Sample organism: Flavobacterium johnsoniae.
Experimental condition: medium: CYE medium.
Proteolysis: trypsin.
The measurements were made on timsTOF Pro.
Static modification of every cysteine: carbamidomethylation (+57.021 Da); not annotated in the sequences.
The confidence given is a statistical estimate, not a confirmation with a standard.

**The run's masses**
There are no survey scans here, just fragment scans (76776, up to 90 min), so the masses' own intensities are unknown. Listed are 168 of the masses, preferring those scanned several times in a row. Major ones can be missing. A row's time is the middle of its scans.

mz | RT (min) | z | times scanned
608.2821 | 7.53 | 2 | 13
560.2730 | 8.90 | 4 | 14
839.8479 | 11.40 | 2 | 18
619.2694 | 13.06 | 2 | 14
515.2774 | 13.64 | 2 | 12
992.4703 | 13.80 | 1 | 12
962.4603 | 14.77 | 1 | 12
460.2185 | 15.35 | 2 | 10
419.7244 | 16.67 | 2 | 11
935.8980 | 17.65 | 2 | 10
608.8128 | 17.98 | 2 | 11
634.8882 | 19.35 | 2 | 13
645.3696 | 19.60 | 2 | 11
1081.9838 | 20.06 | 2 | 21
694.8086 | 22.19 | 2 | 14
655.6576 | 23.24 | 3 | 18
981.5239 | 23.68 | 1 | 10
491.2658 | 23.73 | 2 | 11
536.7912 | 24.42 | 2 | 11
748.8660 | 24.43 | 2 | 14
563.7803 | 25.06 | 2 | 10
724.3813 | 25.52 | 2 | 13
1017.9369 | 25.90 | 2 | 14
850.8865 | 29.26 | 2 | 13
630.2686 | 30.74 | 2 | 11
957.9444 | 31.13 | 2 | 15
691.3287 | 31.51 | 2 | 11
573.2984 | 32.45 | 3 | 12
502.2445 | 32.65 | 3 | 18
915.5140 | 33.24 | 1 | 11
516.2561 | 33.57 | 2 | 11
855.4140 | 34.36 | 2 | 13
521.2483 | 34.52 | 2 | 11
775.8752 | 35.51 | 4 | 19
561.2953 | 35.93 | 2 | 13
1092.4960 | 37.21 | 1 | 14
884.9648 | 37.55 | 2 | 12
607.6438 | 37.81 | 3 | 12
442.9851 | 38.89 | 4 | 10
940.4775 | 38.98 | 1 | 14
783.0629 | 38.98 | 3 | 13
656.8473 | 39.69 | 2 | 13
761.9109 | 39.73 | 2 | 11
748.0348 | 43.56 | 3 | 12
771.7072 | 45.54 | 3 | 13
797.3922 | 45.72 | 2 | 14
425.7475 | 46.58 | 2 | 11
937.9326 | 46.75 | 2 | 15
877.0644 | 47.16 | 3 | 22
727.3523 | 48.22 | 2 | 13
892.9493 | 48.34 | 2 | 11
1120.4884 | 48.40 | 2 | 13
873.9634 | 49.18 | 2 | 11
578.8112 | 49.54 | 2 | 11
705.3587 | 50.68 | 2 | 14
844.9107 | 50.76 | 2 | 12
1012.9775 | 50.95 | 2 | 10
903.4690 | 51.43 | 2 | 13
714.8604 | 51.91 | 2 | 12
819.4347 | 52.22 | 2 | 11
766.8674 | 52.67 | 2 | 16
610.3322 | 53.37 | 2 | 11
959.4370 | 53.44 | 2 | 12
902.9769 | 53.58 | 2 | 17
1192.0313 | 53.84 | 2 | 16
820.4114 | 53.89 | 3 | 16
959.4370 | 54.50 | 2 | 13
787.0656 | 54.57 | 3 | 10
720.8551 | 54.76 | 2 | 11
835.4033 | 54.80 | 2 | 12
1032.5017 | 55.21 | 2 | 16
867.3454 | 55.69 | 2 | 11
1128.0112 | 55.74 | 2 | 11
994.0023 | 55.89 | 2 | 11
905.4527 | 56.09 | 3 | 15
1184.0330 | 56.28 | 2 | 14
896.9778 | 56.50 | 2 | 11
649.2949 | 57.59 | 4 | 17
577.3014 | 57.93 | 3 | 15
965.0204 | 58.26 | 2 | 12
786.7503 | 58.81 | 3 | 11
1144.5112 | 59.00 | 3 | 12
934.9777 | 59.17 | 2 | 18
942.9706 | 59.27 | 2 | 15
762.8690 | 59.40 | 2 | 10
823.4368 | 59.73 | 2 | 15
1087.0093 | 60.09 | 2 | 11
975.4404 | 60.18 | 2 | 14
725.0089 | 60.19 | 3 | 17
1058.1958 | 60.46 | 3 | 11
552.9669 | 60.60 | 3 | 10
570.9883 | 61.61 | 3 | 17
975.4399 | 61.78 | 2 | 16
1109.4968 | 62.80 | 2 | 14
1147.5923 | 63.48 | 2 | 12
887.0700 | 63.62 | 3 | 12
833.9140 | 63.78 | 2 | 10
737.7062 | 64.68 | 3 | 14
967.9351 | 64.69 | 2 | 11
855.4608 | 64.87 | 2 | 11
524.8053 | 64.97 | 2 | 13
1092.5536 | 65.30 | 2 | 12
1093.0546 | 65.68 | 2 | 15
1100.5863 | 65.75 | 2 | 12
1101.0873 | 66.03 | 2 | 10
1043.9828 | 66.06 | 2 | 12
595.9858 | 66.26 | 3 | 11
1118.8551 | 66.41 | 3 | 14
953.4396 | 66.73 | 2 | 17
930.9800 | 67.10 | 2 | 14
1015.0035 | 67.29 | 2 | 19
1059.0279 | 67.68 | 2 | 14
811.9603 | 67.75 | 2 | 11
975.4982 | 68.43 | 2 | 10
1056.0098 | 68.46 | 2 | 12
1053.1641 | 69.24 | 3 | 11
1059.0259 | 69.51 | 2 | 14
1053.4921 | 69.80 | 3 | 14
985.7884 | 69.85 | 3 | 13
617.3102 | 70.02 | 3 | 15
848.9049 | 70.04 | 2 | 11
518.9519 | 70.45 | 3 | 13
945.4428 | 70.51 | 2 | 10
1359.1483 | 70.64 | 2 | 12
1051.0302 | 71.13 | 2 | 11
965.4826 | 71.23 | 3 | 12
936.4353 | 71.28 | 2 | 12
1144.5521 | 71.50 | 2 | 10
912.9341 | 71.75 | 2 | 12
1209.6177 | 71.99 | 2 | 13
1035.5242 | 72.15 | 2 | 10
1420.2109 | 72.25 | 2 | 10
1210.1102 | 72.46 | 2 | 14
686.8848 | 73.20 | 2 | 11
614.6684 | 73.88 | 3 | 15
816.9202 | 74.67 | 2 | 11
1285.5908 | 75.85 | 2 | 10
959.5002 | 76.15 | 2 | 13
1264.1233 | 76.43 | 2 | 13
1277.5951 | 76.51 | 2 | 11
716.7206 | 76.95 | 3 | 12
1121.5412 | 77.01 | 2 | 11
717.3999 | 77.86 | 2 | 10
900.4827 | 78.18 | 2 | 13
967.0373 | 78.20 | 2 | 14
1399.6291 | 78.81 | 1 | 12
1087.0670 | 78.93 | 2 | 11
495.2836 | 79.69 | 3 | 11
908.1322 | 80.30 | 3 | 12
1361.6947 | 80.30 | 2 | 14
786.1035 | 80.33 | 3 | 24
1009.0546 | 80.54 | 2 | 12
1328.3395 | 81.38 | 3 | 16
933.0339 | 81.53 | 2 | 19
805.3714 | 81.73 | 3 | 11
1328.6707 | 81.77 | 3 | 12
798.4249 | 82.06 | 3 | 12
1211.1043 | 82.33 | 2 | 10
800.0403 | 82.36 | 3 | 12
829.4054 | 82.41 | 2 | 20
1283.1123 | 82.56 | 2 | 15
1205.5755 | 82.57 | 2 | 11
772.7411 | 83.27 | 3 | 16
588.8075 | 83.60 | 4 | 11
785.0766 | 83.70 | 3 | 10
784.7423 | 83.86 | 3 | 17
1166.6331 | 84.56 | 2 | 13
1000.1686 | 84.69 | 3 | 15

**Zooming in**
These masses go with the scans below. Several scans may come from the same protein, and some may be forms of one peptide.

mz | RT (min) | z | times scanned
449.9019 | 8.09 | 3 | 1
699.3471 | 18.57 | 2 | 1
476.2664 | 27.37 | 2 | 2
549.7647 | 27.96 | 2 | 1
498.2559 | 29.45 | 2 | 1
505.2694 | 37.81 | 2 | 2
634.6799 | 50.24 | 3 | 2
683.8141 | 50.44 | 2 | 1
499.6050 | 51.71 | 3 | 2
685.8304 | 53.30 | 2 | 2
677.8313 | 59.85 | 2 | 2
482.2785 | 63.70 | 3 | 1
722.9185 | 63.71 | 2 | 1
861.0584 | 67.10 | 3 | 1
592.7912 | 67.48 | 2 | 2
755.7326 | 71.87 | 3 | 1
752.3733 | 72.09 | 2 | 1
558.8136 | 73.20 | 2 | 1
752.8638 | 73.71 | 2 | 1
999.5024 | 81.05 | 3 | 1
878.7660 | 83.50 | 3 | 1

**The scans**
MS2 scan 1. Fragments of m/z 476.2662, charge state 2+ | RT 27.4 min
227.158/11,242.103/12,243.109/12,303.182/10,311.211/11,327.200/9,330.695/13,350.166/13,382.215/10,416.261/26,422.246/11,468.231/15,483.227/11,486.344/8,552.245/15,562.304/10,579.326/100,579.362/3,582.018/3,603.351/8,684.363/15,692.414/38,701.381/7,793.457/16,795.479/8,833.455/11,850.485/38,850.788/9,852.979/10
Peak annotations:
- 303.182: y2 +QR
- 416.261: y3 +I
- 579.326: y4 +Y
- 692.414: y5 +L
- 793.457: y6 +T
- 850.485: y7 +G
- 562.304: y4-NH3
- 833.455: y7-NH3
Peptide call: TGTLYIQR
Estimated confidence: confident, 99%
Lower-ranked matches: nothing close
Protein: DUF4369 domain-containing protein (SAMN05444388_103247, A0A1M5KXE3)

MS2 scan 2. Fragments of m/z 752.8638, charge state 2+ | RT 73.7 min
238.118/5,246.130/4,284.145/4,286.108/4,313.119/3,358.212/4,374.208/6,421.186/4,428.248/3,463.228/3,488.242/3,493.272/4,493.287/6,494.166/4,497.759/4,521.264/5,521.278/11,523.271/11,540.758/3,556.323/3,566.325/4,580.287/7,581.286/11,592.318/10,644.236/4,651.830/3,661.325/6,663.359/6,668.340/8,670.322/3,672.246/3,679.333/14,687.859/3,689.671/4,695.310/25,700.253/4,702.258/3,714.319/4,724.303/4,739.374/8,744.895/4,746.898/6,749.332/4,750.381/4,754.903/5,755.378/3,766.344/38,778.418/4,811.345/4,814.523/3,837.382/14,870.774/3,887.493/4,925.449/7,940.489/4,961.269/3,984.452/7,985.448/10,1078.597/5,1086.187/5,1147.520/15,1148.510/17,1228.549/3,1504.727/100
Peak annotations:
- 523.271: y4
- 580.287: y5 +G
- 695.310: y6 +N[+0.9840]
- 766.344: y7 +A
- 837.382: y8 +A
- 984.452: y9 +F
- 1147.520: y10 +Y
- 679.333: y12^2 +PI
- 358.212: b3 +FPI
- 521.278: b4 +Y
- 668.340: b5 +F
- 739.374: b6 +A
- 925.449: b8 +AN[+0.9840]
- 749.332: y7-NH3
- 670.322: y12-H2O^2
- 1504.727: prec
- 374.208: int(PIY)
Peptide call: FPIYFAAN[+0.9840]GSNFR
Estimated confidence: confident, 99%
Lower-ranked matches: nothing close
Protein: RagB/SusD domain protein (Fjoh_4672, A5FAV5)

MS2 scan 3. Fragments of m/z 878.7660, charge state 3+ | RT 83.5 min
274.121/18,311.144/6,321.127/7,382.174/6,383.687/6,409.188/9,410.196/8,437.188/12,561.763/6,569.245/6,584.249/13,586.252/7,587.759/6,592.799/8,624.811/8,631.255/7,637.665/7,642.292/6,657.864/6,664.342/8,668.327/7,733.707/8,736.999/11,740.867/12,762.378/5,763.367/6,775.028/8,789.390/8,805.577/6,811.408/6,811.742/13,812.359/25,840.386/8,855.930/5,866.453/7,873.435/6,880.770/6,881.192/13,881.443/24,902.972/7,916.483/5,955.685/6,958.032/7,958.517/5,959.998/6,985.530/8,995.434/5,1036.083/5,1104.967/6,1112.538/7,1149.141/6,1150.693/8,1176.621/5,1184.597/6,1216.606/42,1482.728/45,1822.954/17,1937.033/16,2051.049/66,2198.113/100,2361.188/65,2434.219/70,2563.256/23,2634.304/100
Peak annotations:
- 762.378: y8
- 624.811: y12^2
- 668.327: y13^2 +S
- 1482.728: y14 +F
- 1822.954: y17 +INL
- 2051.049: y19 +DL
- 2198.113: y20 +F
- 2361.188: y21 +Y
- 1216.606: y22^2 +A
- 811.408: y22^3
- 2563.256: y23 +M
- 274.121: b3 +AMA
- 437.188: b4 +Y
- 584.249: b5 +F
- 812.359: b7 +DL
- 789.390: y15-H2O^2
- 902.972: y17-H2O^2
- 959.998: y18-NH3^2
- 409.188: a4
- 2634.304: prec
- 382.174: int(AYF)
- 811.742: y22^3+i
Peptide call: AMAYFDLINLFSKPFNPATSGSDK
Estimated confidence: fairly confident, 90%
Lower-ranked matches: nothing close
Protein: RagB/SusD domain protein (Fjoh_4672, A5FAV5)

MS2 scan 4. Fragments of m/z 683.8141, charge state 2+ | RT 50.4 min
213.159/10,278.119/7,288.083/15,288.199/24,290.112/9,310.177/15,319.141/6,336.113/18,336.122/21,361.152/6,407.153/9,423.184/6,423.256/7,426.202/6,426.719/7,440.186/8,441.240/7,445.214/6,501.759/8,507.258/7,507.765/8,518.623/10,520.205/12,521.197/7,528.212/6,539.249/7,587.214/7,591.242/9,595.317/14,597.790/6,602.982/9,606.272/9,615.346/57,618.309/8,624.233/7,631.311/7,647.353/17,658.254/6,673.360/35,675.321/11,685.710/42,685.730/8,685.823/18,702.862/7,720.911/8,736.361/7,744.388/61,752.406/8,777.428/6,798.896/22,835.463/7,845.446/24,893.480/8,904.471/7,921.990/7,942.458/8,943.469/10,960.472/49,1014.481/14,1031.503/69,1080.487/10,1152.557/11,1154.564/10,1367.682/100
Peak annotations: no assignments
Peptide call: none found

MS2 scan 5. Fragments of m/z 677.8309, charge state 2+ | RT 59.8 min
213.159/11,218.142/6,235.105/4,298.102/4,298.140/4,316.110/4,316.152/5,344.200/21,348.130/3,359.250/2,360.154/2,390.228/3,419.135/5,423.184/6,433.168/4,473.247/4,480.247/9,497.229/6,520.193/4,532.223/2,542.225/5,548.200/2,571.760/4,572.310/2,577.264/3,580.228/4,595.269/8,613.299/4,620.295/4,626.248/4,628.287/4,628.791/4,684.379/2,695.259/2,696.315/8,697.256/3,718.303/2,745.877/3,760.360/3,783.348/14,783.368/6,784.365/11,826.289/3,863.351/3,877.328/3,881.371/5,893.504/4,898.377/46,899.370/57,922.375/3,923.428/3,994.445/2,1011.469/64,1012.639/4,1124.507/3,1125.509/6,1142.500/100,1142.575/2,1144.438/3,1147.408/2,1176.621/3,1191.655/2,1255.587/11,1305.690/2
Peak annotations:
- 480.247: y4
- 595.269: y5 +D
- 696.315: y6 +T
- 783.348: y7 +S
- 898.377: y8 +D
- 1011.469: y9 +I
- 1142.500: y10 +M
- 571.760: y10^2
- 1255.587: y11 +I
- 628.287: y11^2
- 213.159: b2 +VI
- 344.200: b3 +M
- 572.310: b5 +ID
- 316.152: y3-NH3
- 577.264: y5-H2O
- 994.445: y9-NH3
- 497.229: y9-H2O^2
- 628.791: y11^2+i
Peptide call: VIMIDSTDFEGK
Estimated confidence: confident, 99%
Lower-ranked matches: nothing close
Protein: DNA-directed RNA polymerase subunit alpha (rpoA, A0A1J7BX58)

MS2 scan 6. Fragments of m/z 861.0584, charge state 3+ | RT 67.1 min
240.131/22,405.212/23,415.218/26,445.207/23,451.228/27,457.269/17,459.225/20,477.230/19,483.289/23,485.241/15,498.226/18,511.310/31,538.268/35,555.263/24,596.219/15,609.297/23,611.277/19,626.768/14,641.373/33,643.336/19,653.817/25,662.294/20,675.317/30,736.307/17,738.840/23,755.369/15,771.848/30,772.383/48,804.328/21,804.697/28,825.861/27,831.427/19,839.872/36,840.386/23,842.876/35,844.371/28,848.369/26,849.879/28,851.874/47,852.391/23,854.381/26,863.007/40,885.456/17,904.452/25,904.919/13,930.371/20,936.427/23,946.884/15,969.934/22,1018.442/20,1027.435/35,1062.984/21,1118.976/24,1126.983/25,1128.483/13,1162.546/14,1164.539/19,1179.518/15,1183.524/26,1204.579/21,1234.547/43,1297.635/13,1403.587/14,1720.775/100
Peak annotations:
- 1179.518: y9
- 969.934: y16^2
- 1027.435: y17^2 +D
- 1234.547: y21^2
- 457.269: b4
- 643.336: b6 +AD
- 772.383: b7 +E
- 885.456: b8 +I
- 755.369: y6-NH3
- 804.328: y13-H2O^2
- 839.872: y14-H2O^2
- 1018.442: y17-H2O^2
- 1118.976: y19-NH3^2
- 1297.635: b12-H2O
Peptide call: ITLEADEIAQ[+0.9840]TESYDEESLHMR
Estimated confidence: doubtful, 35%
Lower-ranked matches: ITLEADEIAQTESYDEESLHMR selected as M+1 (doubtful, 25%)
The extra dalton could be deamidation or an isotope peak.
Protein: DNA-directed RNA polymerase subunit alpha (rpoA, A0A1J7BX58), if the peptide is right

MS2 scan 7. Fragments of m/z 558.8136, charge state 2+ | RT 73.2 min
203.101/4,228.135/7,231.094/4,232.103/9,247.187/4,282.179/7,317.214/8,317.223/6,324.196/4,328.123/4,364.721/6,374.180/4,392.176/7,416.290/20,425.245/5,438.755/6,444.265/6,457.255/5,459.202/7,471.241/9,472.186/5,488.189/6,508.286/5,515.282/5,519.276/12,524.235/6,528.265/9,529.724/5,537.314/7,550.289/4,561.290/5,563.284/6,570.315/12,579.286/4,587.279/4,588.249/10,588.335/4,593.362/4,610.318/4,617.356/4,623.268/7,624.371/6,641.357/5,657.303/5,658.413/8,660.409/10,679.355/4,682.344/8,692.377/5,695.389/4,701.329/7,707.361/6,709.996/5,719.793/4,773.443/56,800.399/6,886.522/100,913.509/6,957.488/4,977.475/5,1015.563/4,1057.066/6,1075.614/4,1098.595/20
Peak annotations:
- 317.214: y3 +AVK
- 416.290: y4 +V
- 658.413: y6 +EL
- 773.443: y7 +D
- 886.522: y8 +L
- 1015.563: y9 +E
- 508.286: y9^2
- 231.094: b2 +TE
- 459.202: b4 +LD
- 588.249: b5 +E
- 701.329: b6 +L
- 800.399: b7 +V
- 203.101: a2
- 550.289: prec-NH3^2
- 471.241: int(LDEL)
Peptide call: TELDELVAVK
Estimated confidence: confident, 99%
Lower-ranked matches: nothing close
Protein: DNA-directed RNA polymerase subunit alpha (rpoA, A0A1J7BX58)

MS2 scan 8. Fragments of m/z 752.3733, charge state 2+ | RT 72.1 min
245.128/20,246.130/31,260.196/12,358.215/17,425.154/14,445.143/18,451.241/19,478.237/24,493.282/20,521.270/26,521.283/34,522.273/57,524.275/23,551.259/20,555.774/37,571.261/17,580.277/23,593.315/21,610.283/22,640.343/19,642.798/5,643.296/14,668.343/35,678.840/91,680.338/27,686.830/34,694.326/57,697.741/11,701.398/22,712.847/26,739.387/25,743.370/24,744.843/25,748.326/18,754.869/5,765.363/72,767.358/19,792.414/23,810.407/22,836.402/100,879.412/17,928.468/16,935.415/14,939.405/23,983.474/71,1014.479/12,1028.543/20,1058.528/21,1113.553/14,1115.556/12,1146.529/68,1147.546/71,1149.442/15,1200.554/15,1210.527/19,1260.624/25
Compared with scan 2, this peptide measures about 0.98 Da lighter. The peaks in common include that scan's b3, b4, b5, b6 and y5. Moved by the same mass: that scan's y6 to 694.326, y7 to 765.363, y8 to 836.402, y9 to 983.474, y10 to 1146.529.
Peak annotations:
- 580.277: y5
- 694.326: y6 +N
- 765.363: y7 +A
- 836.402: y8 +A
- 983.474: y9 +F
- 1146.529: y10 +Y
- 678.840: y12^2 +PI
- 245.128: b2 +FP
- 358.215: b3 +I
- 521.270: b4 +Y
- 668.343: b5 +F
- 739.387: b6 +A
- 810.407: b7 +A
- 748.326: y7-NH3
- 792.414: b7-H2O
- 493.282: a4
- 743.370: prec-H2O^2
Peptide call: FPIYFAANGSNFR
Estimated confidence: confident, 99%
Lower-ranked matches: nothing close
Protein: RagB/SusD domain protein (Fjoh_4672, A5FAV5)

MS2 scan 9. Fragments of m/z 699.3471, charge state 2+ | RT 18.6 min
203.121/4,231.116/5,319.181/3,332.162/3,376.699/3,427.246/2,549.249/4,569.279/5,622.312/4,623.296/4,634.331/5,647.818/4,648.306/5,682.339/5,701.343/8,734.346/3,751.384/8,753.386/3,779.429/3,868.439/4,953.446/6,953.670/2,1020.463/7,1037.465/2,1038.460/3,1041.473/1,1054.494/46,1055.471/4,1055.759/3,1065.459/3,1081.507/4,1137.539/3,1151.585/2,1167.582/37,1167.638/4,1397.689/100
Peak annotations:
- 751.384: y7
- 953.446: y9 +SD
- 1054.494: y10 +T
- 1167.582: y11 +I
- 231.116: b2 +MV
- 1137.539: b11
- 569.279: b11^2
- 734.346: y7-NH3
- 1037.465: y10-NH3
- 203.121: a2
- 1397.689: prec
- 1038.460: y10-NH3+i
Peptide call: MVITSDGGYRGNK
Estimated confidence: fairly confident, 90%
Lower-ranked matches: nothing close
Protein: Acetate--CoA ligase (Fjoh_2859, A5FFY2)

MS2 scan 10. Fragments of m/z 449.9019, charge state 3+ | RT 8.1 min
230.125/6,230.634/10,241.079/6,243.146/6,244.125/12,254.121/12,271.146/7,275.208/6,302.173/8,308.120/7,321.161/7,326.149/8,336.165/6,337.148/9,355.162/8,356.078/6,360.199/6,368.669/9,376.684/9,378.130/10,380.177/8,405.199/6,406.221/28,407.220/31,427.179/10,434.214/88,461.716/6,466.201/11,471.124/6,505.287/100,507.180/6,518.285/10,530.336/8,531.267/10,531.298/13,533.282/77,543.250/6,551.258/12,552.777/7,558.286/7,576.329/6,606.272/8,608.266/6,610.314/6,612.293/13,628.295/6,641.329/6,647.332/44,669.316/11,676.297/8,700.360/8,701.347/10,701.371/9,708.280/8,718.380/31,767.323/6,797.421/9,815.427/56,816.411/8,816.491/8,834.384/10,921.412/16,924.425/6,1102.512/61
Peak annotations:
- 275.208: y2 +KK
- 518.285: y4 +EN
- 647.332: y5 +E
- 718.380: y6 +A
- 815.427: y7 +P
- 271.146: b3 +GRG
- 434.214: b4 +Y
- 533.282: b5 +V
- 701.371: b7 +PA
- 700.360: y6-H2O
- 701.347: y6-NH3
- 797.421: y7-H2O
- 254.121: b3-NH3
- 406.221: a4
- 505.287: a5
- 427.179: int(PAEE)
- 669.316: int(PAEENK)
Peptide call: GRGYVPAEENKK
Estimated confidence: fairly confident, 90%
Lower-ranked matches: nothing close
Protein: DNA-directed RNA polymerase subunit alpha (rpoA, A0A1J7BX58)

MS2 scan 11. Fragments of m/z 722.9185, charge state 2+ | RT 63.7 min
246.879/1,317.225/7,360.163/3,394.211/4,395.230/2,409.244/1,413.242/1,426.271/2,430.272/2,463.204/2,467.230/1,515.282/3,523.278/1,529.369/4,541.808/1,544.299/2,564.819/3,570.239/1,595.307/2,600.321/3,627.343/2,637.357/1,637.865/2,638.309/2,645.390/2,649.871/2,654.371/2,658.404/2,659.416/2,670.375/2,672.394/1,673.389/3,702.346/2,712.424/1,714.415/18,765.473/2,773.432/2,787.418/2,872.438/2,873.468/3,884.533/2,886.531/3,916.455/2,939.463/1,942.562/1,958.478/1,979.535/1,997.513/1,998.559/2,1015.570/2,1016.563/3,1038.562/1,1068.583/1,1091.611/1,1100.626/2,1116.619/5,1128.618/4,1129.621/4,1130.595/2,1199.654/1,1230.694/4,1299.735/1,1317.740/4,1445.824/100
Relative to scan 7, the neutral mass is about 328.21 Da heavier. The peaks in common include that scan's y6, y7, y8 and y9. Shifted by that mass: that scan's b4 to 787.418 (b7 here), b5 to 916.455 (b8 here), b7 to 1128.618 (b10 here).
Peak annotations:
- 317.225: y3 +AVK
- 529.369: y5 +LV
- 658.404: y6 +E
- 773.432: y7 +D
- 886.531: y8 +L
- 1015.570: y9 +E
- 1116.619: y10 +T
- 430.272: b4
- 672.394: b6 +EL
- 787.418: b7 +D
- 394.211: b7^2
- 916.455: b8 +E
- 515.282: b9^2 +L
- 1128.618: b10 +V
- 564.819: b10^2
- 1199.654: b11 +A
- 600.321: b11^2
- 649.871: b12^2 +V
- 998.559: y9-NH3
- 413.242: b4-NH3
- 654.371: b6-H2O
- 1100.626: a10
- 714.415: prec-NH3^2
- 1129.621: b10+i
Peptide call: KSLTELDELVAVK
Estimated confidence: confident, 99%
Lower-ranked matches: nothing close
Protein: DNA-directed RNA polymerase subunit alpha (rpoA, A0A1J7BX58)

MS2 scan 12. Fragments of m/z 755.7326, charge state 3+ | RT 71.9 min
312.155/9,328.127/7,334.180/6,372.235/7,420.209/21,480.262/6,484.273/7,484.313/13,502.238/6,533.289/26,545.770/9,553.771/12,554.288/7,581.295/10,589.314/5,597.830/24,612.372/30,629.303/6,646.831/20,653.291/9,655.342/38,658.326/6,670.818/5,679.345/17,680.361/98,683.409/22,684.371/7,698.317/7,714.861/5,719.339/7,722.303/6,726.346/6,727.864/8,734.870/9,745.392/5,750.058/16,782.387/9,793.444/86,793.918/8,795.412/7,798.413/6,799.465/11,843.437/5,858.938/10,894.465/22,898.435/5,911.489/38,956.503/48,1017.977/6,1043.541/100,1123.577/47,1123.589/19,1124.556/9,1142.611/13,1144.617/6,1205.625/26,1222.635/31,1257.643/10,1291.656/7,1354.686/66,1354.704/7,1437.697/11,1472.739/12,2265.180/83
Peak annotations:
- 420.209: y4
- 533.289: y5 +L
- 680.361: y6 +F
- 793.444: y7 +L
- 956.503: y8 +Y
- 1043.541: y9 +S
- 1142.611: y10 +V
- 1257.643: y11 +D
- 1354.686: y12 +P
- 734.870: y13^2 +N
- 484.313: b4
- 612.372: b5 +Q
- 683.409: b6 +A
- 911.489: b8 +NN
- 1123.577: b10 +PD
- 1222.635: b11 +V
- 655.342: b12^2 +S
- 1472.739: b13 +Y
- 894.465: b8-NH3
- 1205.625: b11-NH3
- 1291.656: b12-H2O
- 646.831: b12-NH3^2
- 727.864: b13-H2O^2
- 750.058: prec-NH3^3
- 2265.180: prec
- 312.155: int(PDV)
Peptide call: LKELQANNPDVSYLFLSADK
Estimated confidence: confident, 99%
Lower-ranked matches: nothing close
Protein: Alkyl hydroperoxide reductase/ Thiol specific antioxidant/ Mal allergen (Fjoh_3503, A5FE43)

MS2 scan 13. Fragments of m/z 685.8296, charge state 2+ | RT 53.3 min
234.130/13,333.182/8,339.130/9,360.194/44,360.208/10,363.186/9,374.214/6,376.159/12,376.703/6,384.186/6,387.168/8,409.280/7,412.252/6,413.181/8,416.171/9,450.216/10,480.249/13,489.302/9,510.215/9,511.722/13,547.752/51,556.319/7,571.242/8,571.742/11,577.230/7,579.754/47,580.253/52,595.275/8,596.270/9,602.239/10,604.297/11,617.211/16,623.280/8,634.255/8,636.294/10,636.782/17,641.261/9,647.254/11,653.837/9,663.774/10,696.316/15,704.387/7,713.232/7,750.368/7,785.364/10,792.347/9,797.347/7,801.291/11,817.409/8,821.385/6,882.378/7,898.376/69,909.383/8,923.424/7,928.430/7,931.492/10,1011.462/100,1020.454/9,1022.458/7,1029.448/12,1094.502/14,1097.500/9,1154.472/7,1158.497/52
Against scan 5, this peptide measures about 16.00 Da heavier. The peaks in common include scan 5's y4, y5, y6, y8 and y9. Moved by the same mass, divided by the ion's charge: that scan's b3 to 360.194, y10 to 1158.497, y10^2 to 579.754, y11^2 to 636.294.
Peak annotations:
- 333.182: y3 +EGK
- 480.249: y4 +F
- 595.275: y5 +D
- 696.316: y6 +T
- 898.376: y8 +DS
- 1011.462: y9 +I
- 1158.497: y10 +M[+15.9949]
- 579.754: y10^2
- 636.294: y11^2 +I
- 360.194: b3 +VIM[+15.9949]
- 1094.502: y10-CH4SO
- 547.752: y10-CH4SO^2
- 571.242: y10-NH3^2
- 604.297: y11-CH4SO^2
- 409.280: b4-CH4SO
- 1020.454: b9-H2O
- 571.742: y10-NH3^2+i
- 580.253: y10^2+i
Peptide call: VIM[+15.9949]IDSTDFEGK
Estimated confidence: confident, 99%
Lower-ranked matches: nothing close
Protein: DNA-directed RNA polymerase subunit alpha (rpoA, A0A1J7BX58)

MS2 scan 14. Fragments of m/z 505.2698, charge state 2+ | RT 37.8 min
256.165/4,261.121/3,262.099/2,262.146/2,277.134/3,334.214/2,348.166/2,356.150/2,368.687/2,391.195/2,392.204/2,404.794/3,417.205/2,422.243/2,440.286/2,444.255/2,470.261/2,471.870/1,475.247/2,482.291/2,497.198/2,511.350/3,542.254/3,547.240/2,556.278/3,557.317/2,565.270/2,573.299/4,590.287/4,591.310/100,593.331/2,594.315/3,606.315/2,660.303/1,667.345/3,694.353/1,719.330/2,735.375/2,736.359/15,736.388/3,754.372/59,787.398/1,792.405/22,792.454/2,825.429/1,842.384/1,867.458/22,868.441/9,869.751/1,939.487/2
Peak annotations:
- 391.195: y3 +ESR
- 591.310: y5 +SL
- 754.372: y6 +Y
- 867.458: y7 +L
- 256.165: b3 +AAL
- 573.299: y5-H2O
- 736.359: y6-H2O
- 368.687: y6-H2O^2
Peptide call: AALYSLESR
Estimated confidence: confident, 99%
Lower-ranked matches: nothing close
Protein: RagB/SusD domain protein (Fjoh_4672, A5FAV5)

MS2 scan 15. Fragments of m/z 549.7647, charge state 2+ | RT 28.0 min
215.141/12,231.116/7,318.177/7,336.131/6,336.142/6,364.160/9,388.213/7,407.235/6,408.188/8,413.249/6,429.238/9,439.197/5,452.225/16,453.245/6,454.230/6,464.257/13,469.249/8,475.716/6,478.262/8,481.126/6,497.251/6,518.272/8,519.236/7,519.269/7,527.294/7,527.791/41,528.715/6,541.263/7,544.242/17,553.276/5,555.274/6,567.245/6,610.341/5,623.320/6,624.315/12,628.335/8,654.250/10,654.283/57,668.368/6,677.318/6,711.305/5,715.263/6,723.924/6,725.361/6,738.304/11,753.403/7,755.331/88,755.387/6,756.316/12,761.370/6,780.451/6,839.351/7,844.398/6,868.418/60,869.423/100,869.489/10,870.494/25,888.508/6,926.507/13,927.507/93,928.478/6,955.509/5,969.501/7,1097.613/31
Relative to scan 9, this peptide measures about 299.16 Da lighter. Recurring here: that scan's b2. Moved by the same mass: scan 9's y7 to 452.225 (y4 here), y9 to 654.283 (y6 here), y10 to 755.331 (y7 here), y11 to 868.418 (y8 here).
Peak annotations:
- 452.225: y4
- 654.283: y6 +SD
- 755.331: y7 +T
- 868.418: y8 +I
- 231.116: b2 +MV
- 738.304: y7-NH3
Peptide call: MVITSDGGYR
Estimated confidence: confident, 99%
Lower-ranked matches: nothing close
Protein: Acetate--CoA ligase (Fjoh_2859, A5FFY2)

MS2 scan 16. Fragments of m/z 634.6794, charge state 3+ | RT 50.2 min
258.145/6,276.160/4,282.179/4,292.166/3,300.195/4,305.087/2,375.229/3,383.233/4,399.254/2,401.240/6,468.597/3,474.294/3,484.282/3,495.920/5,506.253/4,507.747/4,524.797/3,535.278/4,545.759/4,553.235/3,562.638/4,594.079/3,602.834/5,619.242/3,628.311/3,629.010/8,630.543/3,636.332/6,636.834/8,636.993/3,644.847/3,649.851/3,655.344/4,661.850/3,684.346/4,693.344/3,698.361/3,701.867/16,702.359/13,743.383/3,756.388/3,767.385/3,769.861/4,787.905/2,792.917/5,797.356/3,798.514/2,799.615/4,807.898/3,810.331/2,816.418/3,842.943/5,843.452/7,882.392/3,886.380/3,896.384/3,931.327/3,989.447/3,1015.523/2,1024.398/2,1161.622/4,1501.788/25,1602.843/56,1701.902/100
Peak annotations:
- 276.160: y2 +EK
- 375.229: y3 +V
- 474.294: y4 +V
- 644.847: y11^2
- 701.867: y12^2 +N
- 1501.788: y13 +V
- 1602.843: y14 +T
- 1701.902: y15 +V
- 300.195: b3 +TVV
- 401.240: b4 +T
- 258.145: y2-H2O
- 798.514: y7-H2O
- 636.332: y11-NH3^2
- 693.344: y12-NH3^2
- 792.917: y14-H2O^2
- 842.943: y15-NH3^2
- 282.179: b3-H2O
- 383.233: b4-H2O
- 629.010: prec-NH3^3
- 636.834: y11-NH3^2+i
- 843.452: y15-NH3^2+i
Peptide call: TVVTVNQNDDLTKVVEK
Estimated confidence: confident, 99%
Lower-ranked matches: nothing close
Protein: CBS domain-containing protein (SAMN05444388_101878, A0A1M5HIM7)

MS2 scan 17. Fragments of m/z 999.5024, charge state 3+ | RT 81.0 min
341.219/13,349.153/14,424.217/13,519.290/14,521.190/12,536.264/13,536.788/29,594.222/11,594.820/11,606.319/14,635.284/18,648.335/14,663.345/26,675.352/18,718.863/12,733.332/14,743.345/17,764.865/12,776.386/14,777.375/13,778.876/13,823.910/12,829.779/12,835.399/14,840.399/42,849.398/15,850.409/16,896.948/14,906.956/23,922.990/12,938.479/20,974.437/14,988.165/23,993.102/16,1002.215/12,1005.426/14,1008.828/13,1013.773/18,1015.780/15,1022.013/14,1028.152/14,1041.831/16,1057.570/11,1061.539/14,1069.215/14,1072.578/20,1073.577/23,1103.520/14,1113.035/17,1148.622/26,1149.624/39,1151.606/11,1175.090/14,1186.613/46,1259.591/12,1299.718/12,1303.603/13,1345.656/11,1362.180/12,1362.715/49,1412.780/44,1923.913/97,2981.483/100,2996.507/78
Peak annotations:
- 519.290: y4
- 648.335: y5 +E
- 1072.578: y9
- 536.788: y9^2
- 1186.613: y10 +N
- 1299.718: y11 +L
- 1412.780: y12 +L
- 849.398: b16^2
- 1175.090: b22^2
- 906.956: y16-H2O^2
- 733.332: b14-H2O^2
- 840.399: b16-H2O^2
- 896.948: b17-H2O^2
- 2996.507: prec
- 341.219: int(LLN)
- 349.153: int(FSN)
- 1073.577: y9+i
Peptide call: KIAEGDFSNFGDTTTLLNPEVVEQIMK
Estimated confidence: tentative, 60%
Lower-ranked matches: nothing close
Protein: Acetate--CoA ligase (Fjoh_2859, A5FFY2), if the peptide is right

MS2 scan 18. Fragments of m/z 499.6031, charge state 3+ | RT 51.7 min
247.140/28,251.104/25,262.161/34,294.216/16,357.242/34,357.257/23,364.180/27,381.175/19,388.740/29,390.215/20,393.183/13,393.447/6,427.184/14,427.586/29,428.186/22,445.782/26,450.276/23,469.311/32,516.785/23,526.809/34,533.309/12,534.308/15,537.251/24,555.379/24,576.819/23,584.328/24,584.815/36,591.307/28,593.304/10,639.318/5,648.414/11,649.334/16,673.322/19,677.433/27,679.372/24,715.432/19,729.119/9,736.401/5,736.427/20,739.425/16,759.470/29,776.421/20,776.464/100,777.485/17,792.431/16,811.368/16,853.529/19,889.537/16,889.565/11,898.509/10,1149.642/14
Peak annotations:
- 357.257: y3 +PLK
- 648.414: y5 +KY
- 776.464: y6 +Q
- 388.740: y6^2
- 889.537: y7 +I
- 526.809: y8^2 +Y
- 584.328: y9^2 +D
- 1149.642: y9-H2O
- 427.184: b4-H2O
- 533.309: int(YIQK)
Peptide call: ESLDYIQKYPLK
Estimated confidence: confident, 99%
Lower-ranked matches: nothing close
Protein: Acetate--CoA ligase (Fjoh_2859, A5FFY2)

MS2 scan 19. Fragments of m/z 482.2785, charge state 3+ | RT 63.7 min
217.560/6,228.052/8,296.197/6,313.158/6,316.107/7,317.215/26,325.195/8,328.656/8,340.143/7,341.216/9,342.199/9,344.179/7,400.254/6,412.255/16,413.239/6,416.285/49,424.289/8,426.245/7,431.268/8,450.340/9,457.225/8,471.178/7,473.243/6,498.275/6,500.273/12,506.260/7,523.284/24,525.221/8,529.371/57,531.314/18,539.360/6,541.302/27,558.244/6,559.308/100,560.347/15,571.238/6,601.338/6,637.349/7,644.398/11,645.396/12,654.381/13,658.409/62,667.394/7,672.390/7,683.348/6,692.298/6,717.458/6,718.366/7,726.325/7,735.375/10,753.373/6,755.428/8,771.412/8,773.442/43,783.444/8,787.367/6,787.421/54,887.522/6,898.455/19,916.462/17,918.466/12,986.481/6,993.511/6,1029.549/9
Same neutral mass as scan 11, at another charge and at about the same time. The peaks in common include scan 11's b6, b7, b8, y5, y6 and y7.
Peak annotations:
- 317.215: y3 +AVK
- 416.285: y4 +V
- 529.371: y5 +L
- 658.409: y6 +E
- 773.442: y7 +D
- 559.308: b5
- 672.390: b6 +L
- 787.421: b7 +D
- 916.462: b8 +E
- 1029.549: b9 +L
- 755.428: y7-H2O
- 412.255: b4-H2O
- 413.239: b4-NH3
- 541.302: b5-H2O
- 654.381: b6-H2O
- 898.455: b8-H2O
- 531.314: a5
- 644.398: a6
- 342.199: int(ELV)
- 344.179: int(LTE)
Peptide call: KSLTELDELVAVK
Estimated confidence: confident, 99%
Lower-ranked matches: nothing close
Protein: DNA-directed RNA polymerase subunit alpha (rpoA, A0A1J7BX58)

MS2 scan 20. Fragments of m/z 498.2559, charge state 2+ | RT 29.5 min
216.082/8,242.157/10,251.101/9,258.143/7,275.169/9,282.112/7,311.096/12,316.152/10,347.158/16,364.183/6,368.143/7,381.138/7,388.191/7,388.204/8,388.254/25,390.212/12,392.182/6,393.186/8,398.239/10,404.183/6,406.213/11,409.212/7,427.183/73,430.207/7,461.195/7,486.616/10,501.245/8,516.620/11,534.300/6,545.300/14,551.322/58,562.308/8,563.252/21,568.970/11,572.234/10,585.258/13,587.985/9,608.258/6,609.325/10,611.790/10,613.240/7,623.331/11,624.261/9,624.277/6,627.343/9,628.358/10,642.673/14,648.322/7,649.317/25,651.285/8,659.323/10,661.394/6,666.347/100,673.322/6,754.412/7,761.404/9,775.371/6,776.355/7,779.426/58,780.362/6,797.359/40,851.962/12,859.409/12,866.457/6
Peak annotations:
- 275.169: y2 +QK
- 388.254: y3 +I
- 551.322: y4 +Y
- 666.347: y5 +D
- 779.426: y6 +L
- 390.212: y6^2
- 866.457: y7 +S
- 608.258: b5
- 258.143: y2-NH3
- 534.300: y4-NH3
- 649.317: y5-NH3
- 761.404: y6-H2O
- 427.183: b4-H2O
- 392.182: int(LDY)
Peptide call: ESLDYIQK
Estimated confidence: confident, 99%
Lower-ranked matches: nothing close
Protein: Acetate--CoA ligase (Fjoh_2859, A5FFY2)

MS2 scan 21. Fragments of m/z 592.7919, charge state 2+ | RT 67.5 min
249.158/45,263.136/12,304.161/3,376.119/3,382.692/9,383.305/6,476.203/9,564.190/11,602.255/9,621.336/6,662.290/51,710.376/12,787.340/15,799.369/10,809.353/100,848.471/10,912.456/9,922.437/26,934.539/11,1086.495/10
Peak annotations:
- 304.161: y2 +ER
- 476.203: y4 +GD
- 662.290: y5 +W
- 809.353: y6 +F
- 922.437: y7 +I
- 263.136: b2 +VY
Peptide call: VYIFWGDER
Estimated confidence: confident, 99%
Lower-ranked matches: nothing close
Protein: 6-phosphogluconolactonase (pgl, A0A1M5J3H7)

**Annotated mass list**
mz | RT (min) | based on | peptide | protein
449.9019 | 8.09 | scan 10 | GRGYVPAEENKK | rpoA
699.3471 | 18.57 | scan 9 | MVITSDGGYRGNK | Acetate--CoA ligase (A5FFY2)
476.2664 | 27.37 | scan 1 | TGTLYIQR | DUF4369 domain-containing protein (A0A1M5KXE3)
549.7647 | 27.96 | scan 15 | MVITSDGGYR | Acetate--CoA ligase (A5FFY2)
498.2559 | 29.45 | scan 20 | ESLDYIQK | Acetate--CoA ligase (A5FFY2)
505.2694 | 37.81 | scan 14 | AALYSLESR | RagB/SusD domain protein (A5FAV5)
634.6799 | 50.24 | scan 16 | TVVTVNQNDDLTKVVEK | CBS domain-containing protein (A0A1M5HIM7)
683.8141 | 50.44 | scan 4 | unknown | -
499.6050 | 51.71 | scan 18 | ESLDYIQKYPLK | Acetate--CoA ligase (A5FFY2)
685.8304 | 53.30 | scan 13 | VIM[+15.9949]IDSTDFEGK | rpoA
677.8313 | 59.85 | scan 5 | VIMIDSTDFEGK | rpoA
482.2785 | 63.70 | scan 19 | KSLTELDELVAVK | rpoA
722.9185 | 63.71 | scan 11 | KSLTELDELVAVK | rpoA
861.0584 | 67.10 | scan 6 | ITLEADEIAQ[+0.9840]TESYDEESLHMR (only a guess) | rpoA, if the peptide is right
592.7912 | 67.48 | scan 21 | VYIFWGDER | pgl
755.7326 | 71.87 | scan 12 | LKELQANNPDVSYLFLSADK | Alkyl hydroperoxide reductase/ Thiol specific antioxidant/ Mal allergen (A5FE43)
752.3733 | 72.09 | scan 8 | FPIYFAANGSNFR | RagB/SusD domain protein (A5FAV5)
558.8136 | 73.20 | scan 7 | TELDELVAVK | rpoA
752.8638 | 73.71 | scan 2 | FPIYFAAN[+0.9840]GSNFR | RagB/SusD domain protein (A5FAV5)
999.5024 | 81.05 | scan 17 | KIAEGDFSNFGDTTTLLNPEVVEQIMK (uncertain) | Acetate--CoA ligase (A5FFY2), if the peptide is right
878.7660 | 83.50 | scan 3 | AMAYFDLINLFSKPFNPATSGSDK | RagB/SusD domain protein (A5FAV5)

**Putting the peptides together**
- Scans 2, 3, 8 and 14: 3 peptides of RagB/SusD domain protein (Fjoh_4672, A5FAV5). These scans cover residues 137-160, 213-221 and 298-310 of its 440 residues.
- Scans 5, 7, 10, 11, 13 and 19: 4 peptides of DNA-directed RNA polymerase subunit alpha (rpoA, A0A1J7BX58). These scans cover residues 12-23, 149-160 and 302-314 of its 330 residues. Scan 6 may belong here too.
- Scans 9, 15, 18 and 20: 4 peptides of Acetate--CoA ligase (Fjoh_2859, A5FFY2). These scans cover residues 170-182 and 353-364 of its 636 residues. Scan 17 may belong here too.